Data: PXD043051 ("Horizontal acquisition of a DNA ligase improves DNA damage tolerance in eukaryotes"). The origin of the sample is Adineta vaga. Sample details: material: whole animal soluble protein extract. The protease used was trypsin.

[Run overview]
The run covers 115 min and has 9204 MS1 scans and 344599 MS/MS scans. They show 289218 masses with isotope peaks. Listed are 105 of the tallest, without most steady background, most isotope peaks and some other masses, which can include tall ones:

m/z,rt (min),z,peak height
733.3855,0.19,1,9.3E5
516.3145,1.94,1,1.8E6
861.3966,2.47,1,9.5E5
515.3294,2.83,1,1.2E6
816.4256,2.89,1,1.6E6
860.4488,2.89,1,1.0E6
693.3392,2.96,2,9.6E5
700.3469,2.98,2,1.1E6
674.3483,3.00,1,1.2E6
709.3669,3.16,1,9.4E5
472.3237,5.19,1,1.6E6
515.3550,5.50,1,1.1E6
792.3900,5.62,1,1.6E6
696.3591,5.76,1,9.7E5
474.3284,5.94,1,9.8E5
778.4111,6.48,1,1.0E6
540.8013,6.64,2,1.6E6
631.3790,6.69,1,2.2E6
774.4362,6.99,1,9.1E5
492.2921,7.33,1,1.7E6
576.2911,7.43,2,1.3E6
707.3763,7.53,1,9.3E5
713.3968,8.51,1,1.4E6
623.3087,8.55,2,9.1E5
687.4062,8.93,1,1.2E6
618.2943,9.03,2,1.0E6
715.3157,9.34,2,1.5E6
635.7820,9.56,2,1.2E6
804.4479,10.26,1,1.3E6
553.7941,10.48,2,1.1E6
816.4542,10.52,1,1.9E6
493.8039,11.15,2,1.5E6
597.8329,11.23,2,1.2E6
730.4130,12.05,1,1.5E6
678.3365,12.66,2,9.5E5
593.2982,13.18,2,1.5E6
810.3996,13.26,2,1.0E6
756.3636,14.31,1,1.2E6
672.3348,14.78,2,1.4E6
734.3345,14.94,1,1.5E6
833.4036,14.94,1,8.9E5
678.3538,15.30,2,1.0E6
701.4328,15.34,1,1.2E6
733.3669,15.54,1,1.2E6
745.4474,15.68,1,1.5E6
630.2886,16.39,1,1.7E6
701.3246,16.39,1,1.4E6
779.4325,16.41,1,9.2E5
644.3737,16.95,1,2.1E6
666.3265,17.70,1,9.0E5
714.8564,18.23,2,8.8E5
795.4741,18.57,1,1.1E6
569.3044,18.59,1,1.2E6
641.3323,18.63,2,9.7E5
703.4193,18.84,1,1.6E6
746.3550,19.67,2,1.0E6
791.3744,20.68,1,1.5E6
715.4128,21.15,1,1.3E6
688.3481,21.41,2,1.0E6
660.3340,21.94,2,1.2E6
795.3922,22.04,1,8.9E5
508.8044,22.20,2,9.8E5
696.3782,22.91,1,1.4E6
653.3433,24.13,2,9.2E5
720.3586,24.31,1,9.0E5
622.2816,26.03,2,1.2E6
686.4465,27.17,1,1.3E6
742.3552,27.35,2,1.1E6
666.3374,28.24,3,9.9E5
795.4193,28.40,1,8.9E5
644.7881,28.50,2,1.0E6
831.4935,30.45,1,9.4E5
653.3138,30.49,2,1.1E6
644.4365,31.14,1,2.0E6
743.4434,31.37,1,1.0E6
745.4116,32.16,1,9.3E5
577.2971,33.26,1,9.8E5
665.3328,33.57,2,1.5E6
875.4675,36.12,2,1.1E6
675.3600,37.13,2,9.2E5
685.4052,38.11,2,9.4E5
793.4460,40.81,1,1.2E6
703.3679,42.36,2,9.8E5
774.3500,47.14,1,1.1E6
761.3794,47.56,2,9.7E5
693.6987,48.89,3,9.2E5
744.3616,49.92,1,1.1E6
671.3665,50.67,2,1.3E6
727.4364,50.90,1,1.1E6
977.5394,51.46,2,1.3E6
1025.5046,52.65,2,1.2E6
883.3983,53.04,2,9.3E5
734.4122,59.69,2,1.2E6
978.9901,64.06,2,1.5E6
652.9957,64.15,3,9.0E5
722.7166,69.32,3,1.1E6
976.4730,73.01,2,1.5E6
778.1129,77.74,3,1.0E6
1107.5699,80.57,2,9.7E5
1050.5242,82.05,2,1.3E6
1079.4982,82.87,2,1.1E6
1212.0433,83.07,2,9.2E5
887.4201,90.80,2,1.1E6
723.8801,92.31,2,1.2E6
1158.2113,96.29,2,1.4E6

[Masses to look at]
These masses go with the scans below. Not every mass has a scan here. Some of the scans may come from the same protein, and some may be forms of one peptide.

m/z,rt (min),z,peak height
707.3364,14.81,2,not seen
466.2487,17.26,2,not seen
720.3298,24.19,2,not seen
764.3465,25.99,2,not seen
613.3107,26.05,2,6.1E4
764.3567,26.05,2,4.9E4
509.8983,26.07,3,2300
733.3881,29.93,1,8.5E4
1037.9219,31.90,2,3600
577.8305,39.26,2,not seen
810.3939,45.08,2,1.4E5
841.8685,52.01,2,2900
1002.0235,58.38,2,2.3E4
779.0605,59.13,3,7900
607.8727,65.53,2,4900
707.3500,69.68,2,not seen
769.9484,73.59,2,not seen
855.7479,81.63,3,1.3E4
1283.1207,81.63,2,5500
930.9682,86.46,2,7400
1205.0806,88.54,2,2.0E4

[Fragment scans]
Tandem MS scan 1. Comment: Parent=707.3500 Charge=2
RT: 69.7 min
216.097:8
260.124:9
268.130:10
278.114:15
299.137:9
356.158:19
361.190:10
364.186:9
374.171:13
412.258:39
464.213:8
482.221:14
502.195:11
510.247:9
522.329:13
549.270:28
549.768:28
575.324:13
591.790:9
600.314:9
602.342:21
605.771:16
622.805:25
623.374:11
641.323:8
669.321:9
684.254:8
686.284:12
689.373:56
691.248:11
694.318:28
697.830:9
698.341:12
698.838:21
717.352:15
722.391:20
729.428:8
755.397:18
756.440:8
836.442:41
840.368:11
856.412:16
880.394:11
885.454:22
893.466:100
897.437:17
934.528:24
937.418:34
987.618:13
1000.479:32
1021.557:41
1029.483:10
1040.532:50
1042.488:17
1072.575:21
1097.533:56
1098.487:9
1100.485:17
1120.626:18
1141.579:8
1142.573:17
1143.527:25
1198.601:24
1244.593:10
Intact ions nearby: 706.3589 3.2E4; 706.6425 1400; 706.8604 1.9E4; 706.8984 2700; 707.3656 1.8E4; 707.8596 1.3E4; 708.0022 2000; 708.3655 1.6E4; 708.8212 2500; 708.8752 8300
Peptide call: NTGTFGFSWQIR
Confidence in the match: confident, 99%
From: G protein-coupled receptor kinase (EDS130_LOCUS28328, A0A815ACF4, Adineta ricciae)
Marked peaks: 602.342 is y4, 689.373 is y5, 836.442 is y6, 893.466 is y7, 1040.532 is y8, 1141.579 is y9, 1198.601 is y10, 216.097 is b2, 374.171 is b4, 641.323 is y11-H2O^2, 356.158 is b4-H2O, 698.341 is precursor-H2O^2, 698.838 is precursor-NH3^2, 260.124 is internal TGT

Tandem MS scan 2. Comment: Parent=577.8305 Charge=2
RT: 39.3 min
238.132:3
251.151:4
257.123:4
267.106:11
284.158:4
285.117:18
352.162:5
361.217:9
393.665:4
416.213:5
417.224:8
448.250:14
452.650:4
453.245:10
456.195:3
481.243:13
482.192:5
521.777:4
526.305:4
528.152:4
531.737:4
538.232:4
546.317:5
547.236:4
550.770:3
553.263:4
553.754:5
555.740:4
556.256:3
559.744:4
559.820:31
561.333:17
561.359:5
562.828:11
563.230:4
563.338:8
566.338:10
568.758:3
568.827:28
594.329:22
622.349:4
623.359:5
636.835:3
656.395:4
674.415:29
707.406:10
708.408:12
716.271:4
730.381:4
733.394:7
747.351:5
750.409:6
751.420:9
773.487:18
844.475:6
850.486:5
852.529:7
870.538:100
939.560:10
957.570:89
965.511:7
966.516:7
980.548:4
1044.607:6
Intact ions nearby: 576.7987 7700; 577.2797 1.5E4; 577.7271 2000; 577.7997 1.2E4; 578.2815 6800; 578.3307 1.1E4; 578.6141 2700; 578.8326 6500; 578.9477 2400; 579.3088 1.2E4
Peptide call: QS(-18.01)SPVLISVSR
Confidence in the match: tentative, 60%
Other candidates: QSS(-18.01)PVLISVSR, doubtful, 15%; S(-18.01)QSPVLISVSR, doubtful, 5%; anything else, doubtful, 20%
From: Right handed beta helix domain-containing protein (EDS130_LOCUS42607, A0A815TDM4, Adineta ricciae), if the peptide is right
Marked peaks, taking the likeliest candidate: 361.217 is y3, 448.250 is y4, 561.333 is y5, 674.415 is y6, 773.487 is y7, 870.538 is y8, 957.570 is y9, 285.117 is b3, 481.243 is b5, 594.329 is b6, 707.406 is b7, 980.548 is b10, 852.529 is y8-H2O, 939.560 is y9-H2O, 267.106 is b3-H2O, 257.123 is a3, 453.245 is a5, 568.827 is precursor-H2O^2, 284.158 is internal SPV

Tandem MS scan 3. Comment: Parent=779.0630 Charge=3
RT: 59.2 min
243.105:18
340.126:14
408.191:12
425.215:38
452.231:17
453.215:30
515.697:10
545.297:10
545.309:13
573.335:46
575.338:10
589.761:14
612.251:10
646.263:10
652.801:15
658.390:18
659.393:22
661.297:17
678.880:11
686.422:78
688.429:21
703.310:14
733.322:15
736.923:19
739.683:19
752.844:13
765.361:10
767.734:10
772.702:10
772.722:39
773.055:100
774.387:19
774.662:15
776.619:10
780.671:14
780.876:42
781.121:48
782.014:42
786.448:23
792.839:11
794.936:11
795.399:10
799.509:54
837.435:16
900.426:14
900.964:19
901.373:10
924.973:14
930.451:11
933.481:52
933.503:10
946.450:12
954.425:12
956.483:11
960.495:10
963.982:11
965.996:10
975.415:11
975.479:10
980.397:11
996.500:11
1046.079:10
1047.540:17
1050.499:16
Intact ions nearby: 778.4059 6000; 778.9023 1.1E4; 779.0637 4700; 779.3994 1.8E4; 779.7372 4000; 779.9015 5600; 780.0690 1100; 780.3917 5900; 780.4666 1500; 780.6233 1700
Peptide call: QNNIYDDEKTSDLILQGQLK
Confidence in the match: fairly confident, 90%
From: G protein-coupled receptor kinase (EDS130_LOCUS28328, A0A815ACF4, Adineta ricciae)
Marked peaks: 573.335 is y5, 686.422 is y6, 799.509 is y7, 736.923 is y13^2, 933.481 is y16^2, 243.105 is b2, 924.973 is y16-NH3^2, 340.126 is b3-NH3, 452.231 is b4-H2O, 453.215 is b4-NH3, 703.310 is b12-H2O^2, 773.055 is precursor-H2O^3

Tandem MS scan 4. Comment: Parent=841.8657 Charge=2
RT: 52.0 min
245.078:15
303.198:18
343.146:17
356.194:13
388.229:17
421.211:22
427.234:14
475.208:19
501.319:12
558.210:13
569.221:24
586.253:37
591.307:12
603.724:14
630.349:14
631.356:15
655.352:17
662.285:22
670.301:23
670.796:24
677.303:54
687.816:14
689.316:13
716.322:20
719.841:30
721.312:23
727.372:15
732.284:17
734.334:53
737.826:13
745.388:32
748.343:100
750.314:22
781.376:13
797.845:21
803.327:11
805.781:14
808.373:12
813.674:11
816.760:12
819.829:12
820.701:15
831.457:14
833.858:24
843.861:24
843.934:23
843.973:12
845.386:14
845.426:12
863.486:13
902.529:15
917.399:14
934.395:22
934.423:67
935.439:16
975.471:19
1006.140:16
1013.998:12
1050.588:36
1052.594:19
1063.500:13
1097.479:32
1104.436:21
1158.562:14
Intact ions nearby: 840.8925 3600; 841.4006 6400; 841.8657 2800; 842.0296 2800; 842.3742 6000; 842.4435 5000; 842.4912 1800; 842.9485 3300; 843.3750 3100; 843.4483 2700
Peptide call: DEVNQYWANC(+57.02)DIR
Confidence in the match: confident, 99%
From: Uncharacterized protein (EDS130_LOCUS6548, A0A813V161, Adineta ricciae)
Marked peaks: 677.303 is y5, 748.343 is y6, 934.423 is y7, 1097.479 is y8, 670.301 is y10^2, 719.841 is y11^2, 245.078 is b2, 586.253 is b5, 917.399 is y7-NH3, 569.221 is b5-NH3, 732.284 is b6-NH3

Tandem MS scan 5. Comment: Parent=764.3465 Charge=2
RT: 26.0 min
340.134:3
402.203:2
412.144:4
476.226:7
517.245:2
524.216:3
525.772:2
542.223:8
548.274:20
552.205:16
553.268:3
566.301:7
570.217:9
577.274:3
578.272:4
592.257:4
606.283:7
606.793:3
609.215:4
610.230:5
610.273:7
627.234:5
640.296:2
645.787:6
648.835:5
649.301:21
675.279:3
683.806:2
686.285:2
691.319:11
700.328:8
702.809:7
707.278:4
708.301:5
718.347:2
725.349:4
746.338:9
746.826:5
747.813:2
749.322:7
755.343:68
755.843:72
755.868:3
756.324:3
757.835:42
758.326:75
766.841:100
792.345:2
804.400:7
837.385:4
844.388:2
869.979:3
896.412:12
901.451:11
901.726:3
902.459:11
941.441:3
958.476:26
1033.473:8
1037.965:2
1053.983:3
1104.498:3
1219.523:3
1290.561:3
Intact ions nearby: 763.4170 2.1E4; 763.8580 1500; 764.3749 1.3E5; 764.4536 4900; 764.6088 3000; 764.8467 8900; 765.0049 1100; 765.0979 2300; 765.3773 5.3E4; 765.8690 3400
Peptide call: ETSDHGPINTWDR
Confidence in the match: confident, 99%
From: Right handed beta helix domain-containing protein (EDS130_LOCUS42607, A0A815TDM4, Adineta ricciae)
Marked peaks: 476.226 is y3, 577.274 is y4, 691.319 is y5, 804.400 is y6, 901.451 is y7, 958.476 is y8, 548.274 is y9^2, 649.301 is y11^2, 570.217 is b5, 627.234 is b6, 837.385 is b8, 941.441 is y8-NH3, 640.296 is y11-H2O^2, 552.205 is b5-H2O, 542.223 is a5, 755.343 is precursor-H2O^2, 755.843 is precursor-NH3^2, 902.459 is y7 13C

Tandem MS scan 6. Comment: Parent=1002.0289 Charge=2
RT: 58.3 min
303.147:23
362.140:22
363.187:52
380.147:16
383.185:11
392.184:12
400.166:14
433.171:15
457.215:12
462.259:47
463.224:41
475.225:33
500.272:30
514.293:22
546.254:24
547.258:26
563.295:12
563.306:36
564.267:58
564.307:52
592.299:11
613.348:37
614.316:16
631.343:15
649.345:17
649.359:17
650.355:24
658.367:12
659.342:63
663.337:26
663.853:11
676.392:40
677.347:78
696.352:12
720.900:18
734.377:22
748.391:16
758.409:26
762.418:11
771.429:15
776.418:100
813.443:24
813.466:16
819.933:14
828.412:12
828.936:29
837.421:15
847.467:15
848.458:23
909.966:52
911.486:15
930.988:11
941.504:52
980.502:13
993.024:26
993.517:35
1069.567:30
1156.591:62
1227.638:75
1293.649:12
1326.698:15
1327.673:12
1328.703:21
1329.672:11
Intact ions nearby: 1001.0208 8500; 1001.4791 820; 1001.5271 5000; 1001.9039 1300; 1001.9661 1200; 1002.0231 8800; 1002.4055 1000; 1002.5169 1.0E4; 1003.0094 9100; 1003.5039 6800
Peptide call: ALYDTLVASQQHLTVSEK
Confidence in the match: confident, 99%
From: G protein-coupled receptor kinase (EDS130_LOCUS28328, A0A815ACF4, Adineta ricciae)
Marked peaks: 363.187 is y3, 462.259 is y4, 563.306 is y5, 676.392 is y6, 813.443 is y7, 941.504 is y8, 1069.567 is y9, 1156.591 is y10, 1227.638 is y11, 614.316 is y11^2, 1326.698 is y12, 663.853 is y12^2, 909.966 is y16^2, 463.224 is b4, 564.267 is b5, 677.347 is b6, 776.418 is b7, 847.467 is b8, 1327.673 is b12, 658.367 is y6-H2O, 762.418 is y14-NH3^2, 819.933 is y15-NH3^2, 546.254 is b5-H2O, 659.342 is b6-H2O, 758.409 is b7-H2O, 649.359 is a6, 993.024 is precursor-H2O^2, 993.517 is precursor-NH3^2, 380.147 is internal YDT, 392.184 is internal LYD

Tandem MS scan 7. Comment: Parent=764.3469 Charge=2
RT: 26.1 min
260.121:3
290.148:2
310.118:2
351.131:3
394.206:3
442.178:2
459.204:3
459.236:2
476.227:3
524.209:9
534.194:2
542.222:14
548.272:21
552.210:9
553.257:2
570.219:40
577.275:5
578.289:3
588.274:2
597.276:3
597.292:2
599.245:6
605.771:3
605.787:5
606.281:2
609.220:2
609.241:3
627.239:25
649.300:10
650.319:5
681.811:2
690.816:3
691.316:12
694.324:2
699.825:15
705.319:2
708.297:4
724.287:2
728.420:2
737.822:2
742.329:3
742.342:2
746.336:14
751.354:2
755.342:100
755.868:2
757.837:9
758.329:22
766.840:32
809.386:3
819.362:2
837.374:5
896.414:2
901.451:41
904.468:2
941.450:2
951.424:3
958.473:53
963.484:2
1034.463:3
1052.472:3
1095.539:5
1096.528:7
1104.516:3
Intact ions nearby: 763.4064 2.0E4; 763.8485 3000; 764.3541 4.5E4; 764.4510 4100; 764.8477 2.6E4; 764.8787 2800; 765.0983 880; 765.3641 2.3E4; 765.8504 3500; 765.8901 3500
The same precursor as scan 5 and at about the same time. Shared peaks include scan 5's b8, y3, y4, y5, y7, y8, y9^2 and y11^2.
Peptide call: ETSDHGPINTWDR
Confidence in the match: confident, 99%
From: Right handed beta helix domain-containing protein (EDS130_LOCUS42607, A0A815TDM4, Adineta ricciae)
Marked peaks: 290.148 is y2, 476.227 is y3, 577.275 is y4, 691.316 is y5, 901.451 is y7, 958.473 is y8, 1095.539 is y9, 548.272 is y9^2, 605.787 is y10^2, 649.300 is y11^2, 699.825 is y12^2, 570.219 is b5, 627.239 is b6, 724.287 is b7, 837.374 is b8, 951.424 is b9, 1052.472 is b10, 459.204 is y3-NH3, 941.450 is y8-NH3, 597.276 is y10-NH3^2, 690.816 is y12-H2O^2, 552.210 is b5-H2O, 609.220 is b6-H2O, 819.362 is b8-H2O, 1034.463 is b10-H2O, 542.222 is a5, 599.245 is a6, 809.386 is a8, 755.342 is precursor-H2O^2, 310.118 is internal DHG

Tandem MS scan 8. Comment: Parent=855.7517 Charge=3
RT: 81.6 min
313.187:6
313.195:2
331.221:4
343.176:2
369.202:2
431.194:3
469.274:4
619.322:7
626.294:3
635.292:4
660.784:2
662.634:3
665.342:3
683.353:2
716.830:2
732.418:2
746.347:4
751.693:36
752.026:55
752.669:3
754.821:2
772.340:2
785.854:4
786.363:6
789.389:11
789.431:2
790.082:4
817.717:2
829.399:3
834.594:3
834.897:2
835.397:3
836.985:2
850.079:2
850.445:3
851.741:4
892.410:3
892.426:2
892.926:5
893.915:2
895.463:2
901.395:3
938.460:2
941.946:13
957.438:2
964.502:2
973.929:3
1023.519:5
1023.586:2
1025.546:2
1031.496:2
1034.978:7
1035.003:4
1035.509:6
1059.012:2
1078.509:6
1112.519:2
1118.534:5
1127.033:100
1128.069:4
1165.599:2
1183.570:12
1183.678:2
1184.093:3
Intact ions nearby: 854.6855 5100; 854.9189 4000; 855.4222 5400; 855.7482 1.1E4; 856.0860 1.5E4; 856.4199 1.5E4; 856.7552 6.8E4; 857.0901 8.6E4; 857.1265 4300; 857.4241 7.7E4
Peptide call: AQIPSWVNVDEFNELYVDDRR
Confidence in the match: fairly confident, 90%
From: Right handed beta helix domain-containing protein (EDS130_LOCUS42607, A0A815TDM4, Adineta ricciae)
Marked peaks: 331.221 is y2, 785.854 is y12^2, 835.397 is y13^2, 892.410 is y14^2, 941.946 is y15^2, 1034.978 is y16^2, 1078.509 is y17^2, 1127.033 is y18^2, 751.693 is y18^3, 1183.570 is y19^2, 789.389 is y19^3, 313.187 is b3, 683.353 is b6, 1118.534 is y18-NH3^2, 665.342 is b6-H2O, 850.079 is precursor-NH3^3, 752.026 is y18^3 13C

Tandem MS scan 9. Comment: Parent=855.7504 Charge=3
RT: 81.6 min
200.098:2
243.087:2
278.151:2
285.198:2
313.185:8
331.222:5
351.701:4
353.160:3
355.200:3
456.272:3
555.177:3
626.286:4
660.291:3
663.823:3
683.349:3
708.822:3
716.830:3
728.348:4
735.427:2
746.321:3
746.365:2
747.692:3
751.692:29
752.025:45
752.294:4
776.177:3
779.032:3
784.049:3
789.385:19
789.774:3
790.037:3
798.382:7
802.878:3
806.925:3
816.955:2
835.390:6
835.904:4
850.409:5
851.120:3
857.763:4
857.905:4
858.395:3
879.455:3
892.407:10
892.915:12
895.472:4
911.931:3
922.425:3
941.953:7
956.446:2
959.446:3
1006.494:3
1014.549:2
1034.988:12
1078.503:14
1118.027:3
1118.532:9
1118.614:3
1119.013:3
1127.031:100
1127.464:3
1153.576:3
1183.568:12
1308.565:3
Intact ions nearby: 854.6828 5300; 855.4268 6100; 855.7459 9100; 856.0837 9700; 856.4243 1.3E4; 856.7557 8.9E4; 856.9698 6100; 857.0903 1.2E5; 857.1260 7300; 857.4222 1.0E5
The same precursor as scan 8 and at about the same time. Shared peaks include that scan's y14^2, y15^2, y16^2, y17^2, y18^2, y18^3, y19^2 and y19^3.
Peptide call: AQIPSWVNVDEFNELYVDDRR
Confidence in the match: confident, 99%
From: Right handed beta helix domain-containing protein (EDS130_LOCUS42607, A0A815TDM4, Adineta ricciae)
Marked peaks: 331.222 is y2, 663.823 is y10^2, 728.348 is y11^2, 835.390 is y13^2, 892.407 is y14^2, 941.953 is y15^2, 1034.988 is y16^2, 1078.503 is y17^2, 1127.031 is y18^2, 751.692 is y18^3, 1183.568 is y19^2, 789.385 is y19^3, 313.185 is b3, 683.349 is b6, 1118.027 is y18-H2O^2, 1118.532 is y18-NH3^2, 752.025 is y18^3 13C, 892.915 is y14^2 13C

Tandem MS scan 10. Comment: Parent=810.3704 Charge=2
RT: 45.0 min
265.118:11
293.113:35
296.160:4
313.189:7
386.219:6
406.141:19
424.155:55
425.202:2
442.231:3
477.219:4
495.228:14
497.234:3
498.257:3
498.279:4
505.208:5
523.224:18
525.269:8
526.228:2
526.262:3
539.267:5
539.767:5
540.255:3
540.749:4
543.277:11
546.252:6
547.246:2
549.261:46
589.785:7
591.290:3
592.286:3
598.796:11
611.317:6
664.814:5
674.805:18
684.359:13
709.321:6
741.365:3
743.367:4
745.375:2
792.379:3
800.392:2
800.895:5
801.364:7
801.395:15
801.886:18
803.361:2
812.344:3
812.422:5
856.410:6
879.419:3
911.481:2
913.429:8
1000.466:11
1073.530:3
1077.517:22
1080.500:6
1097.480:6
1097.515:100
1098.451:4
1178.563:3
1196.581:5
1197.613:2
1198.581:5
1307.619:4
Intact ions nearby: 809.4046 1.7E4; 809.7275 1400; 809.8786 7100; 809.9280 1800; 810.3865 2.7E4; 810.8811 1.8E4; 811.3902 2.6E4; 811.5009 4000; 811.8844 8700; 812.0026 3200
Peptide call: EYMVPSGGDWSVHR
Confidence in the match: confident, 99%
From: Right handed beta helix domain-containing protein (EDS130_LOCUS42607, A0A815TDM4, Adineta ricciae)
Marked peaks: 498.279 is y4, 684.359 is y5, 856.410 is y7, 913.429 is y8, 1000.466 is y9, 1097.515 is y10, 549.261 is y10^2, 1196.581 is y11, 598.796 is y11^2, 293.113 is b2, 424.155 is b3, 523.224 is b4, 540.255 is y10-H2O^2, 540.749 is y10-NH3^2, 1178.563 is y11-H2O, 589.785 is y11-H2O^2, 406.141 is b3-H2O, 505.208 is b4-H2O, 265.118 is a2, 495.228 is a4, 801.364 is precursor-H2O^2
Apparently also in the isolation window: QALETPTGIYC(+57.02)PNR (2+), giving 313.189 is b3, 442.231 is b4, 543.277 is b5, 879.419 is y7, 911.481 is b9, 1077.517 is y9

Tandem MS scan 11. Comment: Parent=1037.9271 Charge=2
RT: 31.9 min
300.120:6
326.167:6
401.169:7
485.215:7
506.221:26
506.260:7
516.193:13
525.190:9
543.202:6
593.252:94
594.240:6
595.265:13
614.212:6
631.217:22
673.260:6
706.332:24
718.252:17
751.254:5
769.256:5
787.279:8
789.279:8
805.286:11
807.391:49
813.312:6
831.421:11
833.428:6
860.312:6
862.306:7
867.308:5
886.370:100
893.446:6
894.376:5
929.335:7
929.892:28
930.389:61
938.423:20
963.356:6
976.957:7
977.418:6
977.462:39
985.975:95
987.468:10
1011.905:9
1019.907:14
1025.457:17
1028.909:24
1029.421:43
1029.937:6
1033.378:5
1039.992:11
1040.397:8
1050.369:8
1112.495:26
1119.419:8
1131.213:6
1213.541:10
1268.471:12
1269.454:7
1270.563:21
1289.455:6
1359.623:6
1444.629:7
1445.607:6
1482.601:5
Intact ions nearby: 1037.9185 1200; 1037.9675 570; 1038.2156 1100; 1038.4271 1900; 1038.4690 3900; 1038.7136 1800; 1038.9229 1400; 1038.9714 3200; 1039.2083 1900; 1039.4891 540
Peptide call: not identified

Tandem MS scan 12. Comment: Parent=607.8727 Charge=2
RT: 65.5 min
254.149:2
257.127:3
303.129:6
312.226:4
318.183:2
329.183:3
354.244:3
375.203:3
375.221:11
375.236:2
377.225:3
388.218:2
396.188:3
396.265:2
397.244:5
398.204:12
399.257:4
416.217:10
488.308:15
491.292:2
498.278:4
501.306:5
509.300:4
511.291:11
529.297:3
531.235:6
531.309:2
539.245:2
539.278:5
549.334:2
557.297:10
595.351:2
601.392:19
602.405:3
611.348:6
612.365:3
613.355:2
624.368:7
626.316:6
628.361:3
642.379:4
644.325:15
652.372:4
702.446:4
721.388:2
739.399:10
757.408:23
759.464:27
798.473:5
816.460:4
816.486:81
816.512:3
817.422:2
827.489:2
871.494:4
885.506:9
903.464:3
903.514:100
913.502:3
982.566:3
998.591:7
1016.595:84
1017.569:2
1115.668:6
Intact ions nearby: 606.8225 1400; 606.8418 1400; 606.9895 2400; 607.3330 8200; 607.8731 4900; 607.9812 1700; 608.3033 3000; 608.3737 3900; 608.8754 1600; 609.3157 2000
Peptide call: VVLSGGTLLDLK
Confidence in the match: confident, 99%
From: Right handed beta helix domain-containing protein (EDS130_LOCUS42607, A0A815TDM4, Adineta ricciae)
Marked peaks: 375.221 is y3, 488.308 is y4, 601.392 is y5, 702.446 is y6, 759.464 is y7, 816.486 is y8, 903.514 is y9, 1016.595 is y10, 1115.668 is y11, 312.226 is b3, 399.257 is b4, 798.473 is y8-H2O, 885.506 is y9-H2O, 998.591 is y10-H2O, 549.334 is y11-H2O^2, 303.129 is internal SGGT, 329.183 is internal GGTL

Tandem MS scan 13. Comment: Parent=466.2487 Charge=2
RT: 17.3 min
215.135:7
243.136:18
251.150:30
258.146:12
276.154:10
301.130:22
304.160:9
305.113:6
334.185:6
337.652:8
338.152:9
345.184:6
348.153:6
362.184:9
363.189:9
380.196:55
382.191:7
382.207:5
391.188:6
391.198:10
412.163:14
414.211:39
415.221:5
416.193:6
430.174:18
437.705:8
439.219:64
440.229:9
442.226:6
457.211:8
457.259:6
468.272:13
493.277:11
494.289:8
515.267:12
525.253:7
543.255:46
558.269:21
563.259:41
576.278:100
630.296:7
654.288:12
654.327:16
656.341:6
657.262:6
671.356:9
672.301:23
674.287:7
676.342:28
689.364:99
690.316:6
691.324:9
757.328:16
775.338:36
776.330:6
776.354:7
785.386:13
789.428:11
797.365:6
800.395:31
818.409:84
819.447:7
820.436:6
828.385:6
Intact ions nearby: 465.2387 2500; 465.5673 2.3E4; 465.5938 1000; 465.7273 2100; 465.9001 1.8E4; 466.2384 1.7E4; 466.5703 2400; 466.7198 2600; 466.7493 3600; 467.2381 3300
Peptide call: LELHYEK
Confidence in the match: fairly confident, 95%
From: G protein-coupled receptor kinase (EDS130_LOCUS28328, A0A815ACF4, Adineta ricciae)
Marked peaks: 276.154 is y2, 439.219 is y3, 576.278 is y4, 689.364 is y5, 345.184 is y5^2, 818.409 is y6, 243.136 is b2, 493.277 is b4, 656.341 is b5, 785.386 is b6, 258.146 is y2-H2O, 558.269 is y4-H2O, 671.356 is y5-H2O, 800.395 is y6-H2O, 215.135 is a2, 251.150 is internal LH, 301.130 is internal HY, 362.184 is internal ELH-H2O, 380.196 is internal ELH, 412.163 is internal HYE-H2O, 414.211 is internal LHY, 430.174 is internal HYE, 543.255 is internal ELHY

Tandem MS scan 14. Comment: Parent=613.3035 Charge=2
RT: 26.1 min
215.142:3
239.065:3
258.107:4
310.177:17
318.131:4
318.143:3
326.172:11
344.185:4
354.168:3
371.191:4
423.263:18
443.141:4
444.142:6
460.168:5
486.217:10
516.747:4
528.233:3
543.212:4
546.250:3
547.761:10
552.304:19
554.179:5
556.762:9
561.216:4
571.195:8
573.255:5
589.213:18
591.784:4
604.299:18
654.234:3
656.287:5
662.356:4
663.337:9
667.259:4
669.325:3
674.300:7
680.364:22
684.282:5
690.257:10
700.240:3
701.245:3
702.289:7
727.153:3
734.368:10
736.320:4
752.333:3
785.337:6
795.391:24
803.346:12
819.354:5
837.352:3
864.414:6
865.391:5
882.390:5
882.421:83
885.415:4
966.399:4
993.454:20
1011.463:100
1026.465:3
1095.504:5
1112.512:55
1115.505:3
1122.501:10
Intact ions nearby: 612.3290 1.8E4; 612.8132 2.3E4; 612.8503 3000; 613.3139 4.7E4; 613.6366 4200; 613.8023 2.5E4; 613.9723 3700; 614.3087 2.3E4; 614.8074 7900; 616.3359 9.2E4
Peptide call: LTESDQELYK
Confidence in the match: confident, 99%
From: G protein-coupled receptor kinase (EDS130_LOCUS28328, A0A815ACF4, Adineta ricciae)
Marked peaks: 310.177 is y2, 423.263 is y3, 552.304 is y4, 680.364 is y5, 795.391 is y6, 882.421 is y7, 1011.463 is y8, 1112.512 is y9, 556.762 is y9^2, 215.142 is b2, 344.185 is b3, 546.250 is b5, 674.300 is b6, 803.346 is b7, 662.356 is y5-H2O, 663.337 is y5-NH3, 864.414 is y7-H2O, 865.391 is y7-NH3, 993.454 is y8-H2O, 1095.504 is y9-NH3, 547.761 is y9-H2O^2, 326.172 is b3-H2O, 528.233 is b5-H2O, 656.287 is b6-H2O, 785.337 is b7-H2O, 604.299 is precursor-H2O^2, 258.107 is internal QE, 318.131 is internal TES, 371.191 is internal QEL, 460.168 is internal ESDQ

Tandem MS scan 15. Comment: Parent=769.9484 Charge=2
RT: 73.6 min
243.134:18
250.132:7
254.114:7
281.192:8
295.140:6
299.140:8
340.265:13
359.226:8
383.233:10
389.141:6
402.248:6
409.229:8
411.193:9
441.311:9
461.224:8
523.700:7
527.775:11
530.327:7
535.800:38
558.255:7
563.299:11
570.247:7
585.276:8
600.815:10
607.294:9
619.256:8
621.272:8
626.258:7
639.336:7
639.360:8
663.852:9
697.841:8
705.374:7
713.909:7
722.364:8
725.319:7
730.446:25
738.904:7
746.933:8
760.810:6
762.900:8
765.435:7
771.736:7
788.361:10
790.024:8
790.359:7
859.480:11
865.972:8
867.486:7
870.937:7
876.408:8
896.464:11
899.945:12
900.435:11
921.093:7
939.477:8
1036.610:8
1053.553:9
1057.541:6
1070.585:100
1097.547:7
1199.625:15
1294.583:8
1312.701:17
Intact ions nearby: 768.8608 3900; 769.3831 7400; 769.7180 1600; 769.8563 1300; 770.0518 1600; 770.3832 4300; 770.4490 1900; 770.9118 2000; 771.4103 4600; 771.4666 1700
Peptide call: LIIEPDQSIEIIR
Confidence in the match: confident, 99%
From: Uncharacterized protein (EDS130_LOCUS14903, A0A814GV49, Adineta ricciae)
Marked peaks: 530.327 is y4, 730.446 is y6, 1070.585 is y9, 535.800 is y9^2, 1199.625 is y10, 1312.701 is y11, 340.265 is b3, 896.464 is b8, 1053.553 is y9-NH3

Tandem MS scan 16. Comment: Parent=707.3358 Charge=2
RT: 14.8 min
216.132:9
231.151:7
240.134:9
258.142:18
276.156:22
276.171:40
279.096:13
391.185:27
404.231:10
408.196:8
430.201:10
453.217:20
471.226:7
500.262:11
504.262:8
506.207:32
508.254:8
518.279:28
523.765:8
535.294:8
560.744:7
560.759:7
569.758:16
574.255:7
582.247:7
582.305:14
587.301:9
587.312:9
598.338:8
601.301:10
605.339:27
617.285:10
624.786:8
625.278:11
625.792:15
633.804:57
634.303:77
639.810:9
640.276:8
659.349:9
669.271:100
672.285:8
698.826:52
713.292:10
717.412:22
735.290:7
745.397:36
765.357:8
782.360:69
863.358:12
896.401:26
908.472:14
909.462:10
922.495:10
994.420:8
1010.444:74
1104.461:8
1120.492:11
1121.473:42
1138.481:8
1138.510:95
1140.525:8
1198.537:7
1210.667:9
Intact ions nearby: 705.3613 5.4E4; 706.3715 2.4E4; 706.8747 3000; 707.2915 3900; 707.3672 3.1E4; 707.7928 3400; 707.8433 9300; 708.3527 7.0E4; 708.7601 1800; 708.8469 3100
Peptide call: FKQNNIYDDEK
Confidence in the match: confident, 99%
From: G protein-coupled receptor kinase (EDS130_LOCUS28328, A0A815ACF4, Adineta ricciae)
Marked peaks: 276.156 is y2, 391.185 is y3, 506.207 is y4, 669.271 is y5, 782.360 is y6, 896.401 is y7, 1010.444 is y8, 633.804 is y10^2, 276.171 is b2, 404.231 is b3, 518.279 is b4, 745.397 is b6, 908.472 is b7, 1138.510 is b9, 569.758 is b9^2, 258.142 is y2-H2O, 560.744 is y9-H2O^2, 624.786 is y10-H2O^2, 500.262 is b4-H2O, 1120.492 is b9-H2O, 1121.473 is b9-NH3, 560.759 is b9-H2O^2, 625.278 is b10-H2O^2, 698.826 is precursor-NH3^2, 279.096 is internal YD, 634.303 is y10^2 13C

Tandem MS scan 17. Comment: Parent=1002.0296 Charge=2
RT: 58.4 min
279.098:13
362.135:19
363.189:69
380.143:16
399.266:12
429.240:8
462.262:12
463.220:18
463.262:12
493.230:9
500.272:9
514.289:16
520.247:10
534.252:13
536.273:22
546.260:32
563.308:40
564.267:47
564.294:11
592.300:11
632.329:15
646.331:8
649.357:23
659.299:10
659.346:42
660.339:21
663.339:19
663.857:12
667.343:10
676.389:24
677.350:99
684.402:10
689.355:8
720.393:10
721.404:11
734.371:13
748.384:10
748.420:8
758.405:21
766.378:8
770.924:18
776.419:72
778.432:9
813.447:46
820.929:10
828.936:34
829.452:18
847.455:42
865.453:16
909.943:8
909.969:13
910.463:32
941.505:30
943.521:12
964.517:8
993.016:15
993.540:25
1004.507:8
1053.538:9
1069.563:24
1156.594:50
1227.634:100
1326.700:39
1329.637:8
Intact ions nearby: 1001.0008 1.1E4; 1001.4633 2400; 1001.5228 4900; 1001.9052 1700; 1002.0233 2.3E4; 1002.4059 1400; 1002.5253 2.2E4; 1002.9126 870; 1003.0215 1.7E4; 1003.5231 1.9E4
Same precursor as scan 6 and at about the same time. Shared peaks include that scan's y7, y8, y9, y10, y11, y12, y12^2 and y16^2.
Peptide call: ALYDTLVASQQHLTVSEK
Confidence in the match: confident, 99%
From: G protein-coupled receptor kinase (EDS130_LOCUS28328, A0A815ACF4, Adineta ricciae)
Marked peaks: 363.189 is y3, 462.262 is y4, 563.308 is y5, 676.389 is y6, 813.447 is y7, 941.505 is y8, 1069.563 is y9, 1156.594 is y10, 1227.634 is y11, 1326.700 is y12, 663.857 is y12^2, 720.393 is y13^2, 770.924 is y14^2, 909.969 is y16^2, 463.220 is b4, 564.267 is b5, 677.350 is b6, 776.419 is b7, 847.455 is b8, 820.929 is b15^2, 546.260 is b5-H2O, 659.346 is b6-H2O, 758.405 is b7-H2O, 829.452 is b8-H2O, 536.273 is a5, 649.357 is a6, 748.420 is a7, 993.016 is precursor-H2O^2, 279.098 is internal YD, 362.135 is internal YDT-H2O, 380.143 is internal YDT, 493.230 is internal LYDT

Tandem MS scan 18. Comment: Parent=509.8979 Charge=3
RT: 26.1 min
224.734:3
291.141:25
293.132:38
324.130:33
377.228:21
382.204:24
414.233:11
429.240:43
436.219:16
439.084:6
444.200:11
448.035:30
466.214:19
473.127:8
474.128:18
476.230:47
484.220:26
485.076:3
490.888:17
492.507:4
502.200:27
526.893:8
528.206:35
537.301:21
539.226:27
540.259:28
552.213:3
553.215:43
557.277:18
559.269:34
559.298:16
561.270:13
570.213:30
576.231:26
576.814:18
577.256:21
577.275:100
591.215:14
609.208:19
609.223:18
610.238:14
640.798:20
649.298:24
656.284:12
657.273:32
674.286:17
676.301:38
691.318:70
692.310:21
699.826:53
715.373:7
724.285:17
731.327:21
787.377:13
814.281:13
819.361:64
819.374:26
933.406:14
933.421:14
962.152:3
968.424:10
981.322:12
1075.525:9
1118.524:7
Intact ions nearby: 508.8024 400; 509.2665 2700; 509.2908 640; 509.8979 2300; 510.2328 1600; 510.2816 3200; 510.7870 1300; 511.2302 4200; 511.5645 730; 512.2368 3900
Same neutral mass as scan 5, at another charge and at about the same time. Shared peaks include that scan's b5, y3, y4, y5 and y11^2.
Peptide call: ETSDHGPINTWDR
Confidence in the match: confident, 99%
From: Right handed beta helix domain-containing protein (EDS130_LOCUS42607, A0A815TDM4, Adineta ricciae)
Marked peaks: 476.230 is y3, 577.275 is y4, 691.318 is y5, 649.298 is y11^2, 699.826 is y12^2, 570.213 is b5, 724.285 is b7, 559.269 is y4-H2O, 674.286 is y5-NH3, 787.377 is y6-NH3, 640.798 is y11-NH3^2, 552.213 is b5-H2O, 609.223 is b6-H2O, 819.361 is b8-H2O, 933.406 is b9-H2O

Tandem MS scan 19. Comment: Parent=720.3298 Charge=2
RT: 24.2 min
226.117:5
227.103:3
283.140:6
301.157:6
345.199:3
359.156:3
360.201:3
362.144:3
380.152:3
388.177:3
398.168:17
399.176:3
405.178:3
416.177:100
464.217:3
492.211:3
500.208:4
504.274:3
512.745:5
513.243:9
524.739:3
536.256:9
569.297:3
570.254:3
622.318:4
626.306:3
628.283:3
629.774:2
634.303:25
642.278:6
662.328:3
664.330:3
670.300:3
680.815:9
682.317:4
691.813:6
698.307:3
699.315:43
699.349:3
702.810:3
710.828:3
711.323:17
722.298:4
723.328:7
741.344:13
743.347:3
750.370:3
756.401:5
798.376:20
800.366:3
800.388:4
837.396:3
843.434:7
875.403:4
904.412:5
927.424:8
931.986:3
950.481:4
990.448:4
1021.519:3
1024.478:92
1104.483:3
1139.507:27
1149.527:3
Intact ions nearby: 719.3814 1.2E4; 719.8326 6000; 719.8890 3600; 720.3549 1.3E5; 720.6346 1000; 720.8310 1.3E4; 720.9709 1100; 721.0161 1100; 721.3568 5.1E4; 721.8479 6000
Peptide call: GDKDPEVYTMER
Confidence in the match: confident, 99%
From: G protein-coupled receptor kinase (EDS130_LOCUS28328, A0A815ACF4, Adineta ricciae)
Marked peaks: 536.256 is y4, 699.315 is y5, 798.376 is y6, 927.424 is y7, 464.217 is y7^2, 1024.478 is y8, 512.745 is y8^2, 1139.507 is y9, 570.254 is y9^2, 634.303 is y10^2, 691.813 is y11^2, 301.157 is b3, 416.177 is b4, 642.278 is b6, 741.344 is b7, 904.412 is b8, 283.140 is b3-H2O, 398.168 is b4-H2O, 723.328 is b7-H2O, 711.323 is precursor-H2O^2, 227.103 is internal PE, 359.156 is internal DKD

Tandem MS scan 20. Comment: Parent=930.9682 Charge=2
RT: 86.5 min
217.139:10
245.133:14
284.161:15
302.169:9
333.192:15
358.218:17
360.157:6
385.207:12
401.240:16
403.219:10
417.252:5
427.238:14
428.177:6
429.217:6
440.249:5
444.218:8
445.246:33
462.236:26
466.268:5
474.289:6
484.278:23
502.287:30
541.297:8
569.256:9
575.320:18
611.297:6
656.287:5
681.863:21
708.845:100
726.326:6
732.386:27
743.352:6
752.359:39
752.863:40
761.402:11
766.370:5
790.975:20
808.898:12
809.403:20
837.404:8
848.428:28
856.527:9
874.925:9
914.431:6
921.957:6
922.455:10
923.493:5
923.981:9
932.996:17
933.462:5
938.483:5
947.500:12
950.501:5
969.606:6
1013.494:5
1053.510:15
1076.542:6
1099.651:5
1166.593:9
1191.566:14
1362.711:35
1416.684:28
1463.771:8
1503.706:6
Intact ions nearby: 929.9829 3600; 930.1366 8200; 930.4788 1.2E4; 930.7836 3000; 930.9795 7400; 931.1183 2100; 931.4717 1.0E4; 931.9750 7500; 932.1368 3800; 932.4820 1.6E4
Peptide call: LMLSPQDEVSWIEWK
Confidence in the match: confident, 99%
From: G protein-coupled receptor kinase (EDS130_LOCUS28328, A0A815ACF4, Adineta ricciae)
Marked peaks: 333.192 is y2, 462.236 is y3, 575.320 is y4, 761.402 is y5, 848.428 is y6, 947.500 is y7, 1076.542 is y8, 1191.566 is y9, 1416.684 is y11, 708.845 is y11^2, 1503.706 is y12, 752.359 is y12^2, 808.898 is y13^2, 245.133 is b2, 358.218 is b3, 445.246 is b4, 914.431 is b8, 1013.494 is b9, 444.218 is y3-H2O, 743.352 is y12-H2O^2, 427.238 is b4-H2O, 217.139 is a2, 417.252 is a4, 921.957 is precursor-H2O^2, 922.455 is precursor-NH3^2, 428.177 is internal SPQD, 429.217 is internal MLSP, 569.256 is internal PQDEV, 656.287 is internal PQDEVS, 752.863 is y12^2 13C, 809.403 is y13^2 13C

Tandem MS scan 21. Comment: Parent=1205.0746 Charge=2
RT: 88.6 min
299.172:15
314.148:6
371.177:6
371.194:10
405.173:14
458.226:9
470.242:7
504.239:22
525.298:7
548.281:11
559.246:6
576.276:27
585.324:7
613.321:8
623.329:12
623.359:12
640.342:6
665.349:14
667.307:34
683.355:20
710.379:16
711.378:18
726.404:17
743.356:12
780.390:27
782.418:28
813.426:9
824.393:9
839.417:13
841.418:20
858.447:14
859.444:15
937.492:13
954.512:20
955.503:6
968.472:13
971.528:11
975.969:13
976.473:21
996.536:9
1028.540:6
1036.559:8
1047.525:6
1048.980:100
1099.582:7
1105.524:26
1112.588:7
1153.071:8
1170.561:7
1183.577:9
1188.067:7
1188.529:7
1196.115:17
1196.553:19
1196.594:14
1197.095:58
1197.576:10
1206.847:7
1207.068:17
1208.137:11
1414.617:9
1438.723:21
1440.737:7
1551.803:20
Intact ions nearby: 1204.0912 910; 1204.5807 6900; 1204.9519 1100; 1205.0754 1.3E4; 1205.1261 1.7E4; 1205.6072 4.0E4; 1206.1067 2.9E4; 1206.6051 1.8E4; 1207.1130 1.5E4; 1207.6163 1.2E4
Compared with scan 9, the neutral mass is about 156.09 Da lighter. The peaks in common include scan 9's b6. Moved by the same mass, divided by the ion's charge: scan 9's y18^2 to 1048.980 (y17^2 here), y19^2 to 1105.524 (y18^2 here).
Peptide call: AQIPSWVNVDEFNELYVDDR
Confidence in the match: confident, 99%
From: Right handed beta helix domain-containing protein (EDS130_LOCUS42607, A0A815TDM4, Adineta ricciae)
Marked peaks: 405.173 is y3, 504.239 is y4, 667.307 is y5, 780.390 is y6, 1170.561 is y9, 1414.617 is y11, 1048.980 is y17^2, 1105.524 is y18^2, 683.355 is b6, 782.418 is b7, 665.349 is b6-H2O, 1196.553 is precursor-NH3^2, 470.242 is internal PSWV
Apparently also in the isolation window: QGQYVPMAIEEQVC(+57.02)VIYAGVR (2+), giving 314.148 is b3, 576.276 is b5, 937.492 is y8, 1036.559 is y9

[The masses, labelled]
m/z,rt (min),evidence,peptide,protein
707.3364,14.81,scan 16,FKQNNIYDDEK,G protein-coupled receptor kinase (A0A815ACF4)
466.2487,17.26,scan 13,LELHYEK,G protein-coupled receptor kinase (A0A815ACF4)
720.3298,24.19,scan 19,GDKDPEVYTMER,G protein-coupled receptor kinase (A0A815ACF4)
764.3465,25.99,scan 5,ETSDHGPINTWDR,Right handed beta helix domain-containing protein (A0A815TDM4)
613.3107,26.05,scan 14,LTESDQELYK,G protein-coupled receptor kinase (A0A815ACF4)
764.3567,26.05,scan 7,ETSDHGPINTWDR,Right handed beta helix domain-containing protein (A0A815TDM4)
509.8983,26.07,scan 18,ETSDHGPINTWDR,Right handed beta helix domain-containing protein (A0A815TDM4)
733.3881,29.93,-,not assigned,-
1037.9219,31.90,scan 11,not assigned,-
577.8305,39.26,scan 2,QS(-18.01)SPVLISVSR (uncertain),"Right handed beta helix domain-containing protein (A0A815TDM4), if the peptide is right"
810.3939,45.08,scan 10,EYMVPSGGDWSVHR,Right handed beta helix domain-containing protein (A0A815TDM4)
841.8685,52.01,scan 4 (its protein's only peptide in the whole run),DEVNQYWANC(+57.02)DIR,Uncharacterized protein (A0A813V161) (rests on one peptide)
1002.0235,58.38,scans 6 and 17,ALYDTLVASQQHLTVSEK,G protein-coupled receptor kinase (A0A815ACF4)
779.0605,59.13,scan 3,QNNIYDDEKTSDLILQGQLK,G protein-coupled receptor kinase (A0A815ACF4)
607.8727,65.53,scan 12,VVLSGGTLLDLK,Right handed beta helix domain-containing protein (A0A815TDM4)
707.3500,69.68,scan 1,NTGTFGFSWQIR,G protein-coupled receptor kinase (A0A815ACF4)
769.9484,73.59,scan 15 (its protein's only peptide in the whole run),LIIEPDQSIEIIR,Uncharacterized protein (A0A814GV49) (rests on one peptide)
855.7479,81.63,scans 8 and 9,AQIPSWVNVDEFNELYVDDRR,Right handed beta helix domain-containing protein (A0A815TDM4)
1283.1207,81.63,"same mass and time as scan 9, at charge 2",AQIPSWVNVDEFNELYVDDRR,Right handed beta helix domain-containing protein (A0A815TDM4)
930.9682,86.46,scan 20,LMLSPQDEVSWIEWK,G protein-coupled receptor kinase (A0A815ACF4)
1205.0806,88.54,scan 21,AQIPSWVNVDEFNELYVDDR,Right handed beta helix domain-containing protein (A0A815TDM4)

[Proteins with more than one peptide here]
- Scans 1, 3, 6, 13, 14, 16, 17, 19 and 20: 8 peptides of G protein-coupled receptor kinase (EDS130_LOCUS28328, A0A815ACF4, Adineta ricciae). These scans cover residues 507-516, 553-574, 576-587, 596-614, 641-655 and 657-674 of its 727 residues.
- Scans 5, 7, 8, 9, 10, 12, 18 and 21: 5 peptides of Right handed beta helix domain-containing protein (EDS130_LOCUS42607, A0A815TDM4, Adineta ricciae). These scans cover residues 212-223, 239-259, 562-575 and 713-725 of its 928 residues. Scan 2 may belong here too.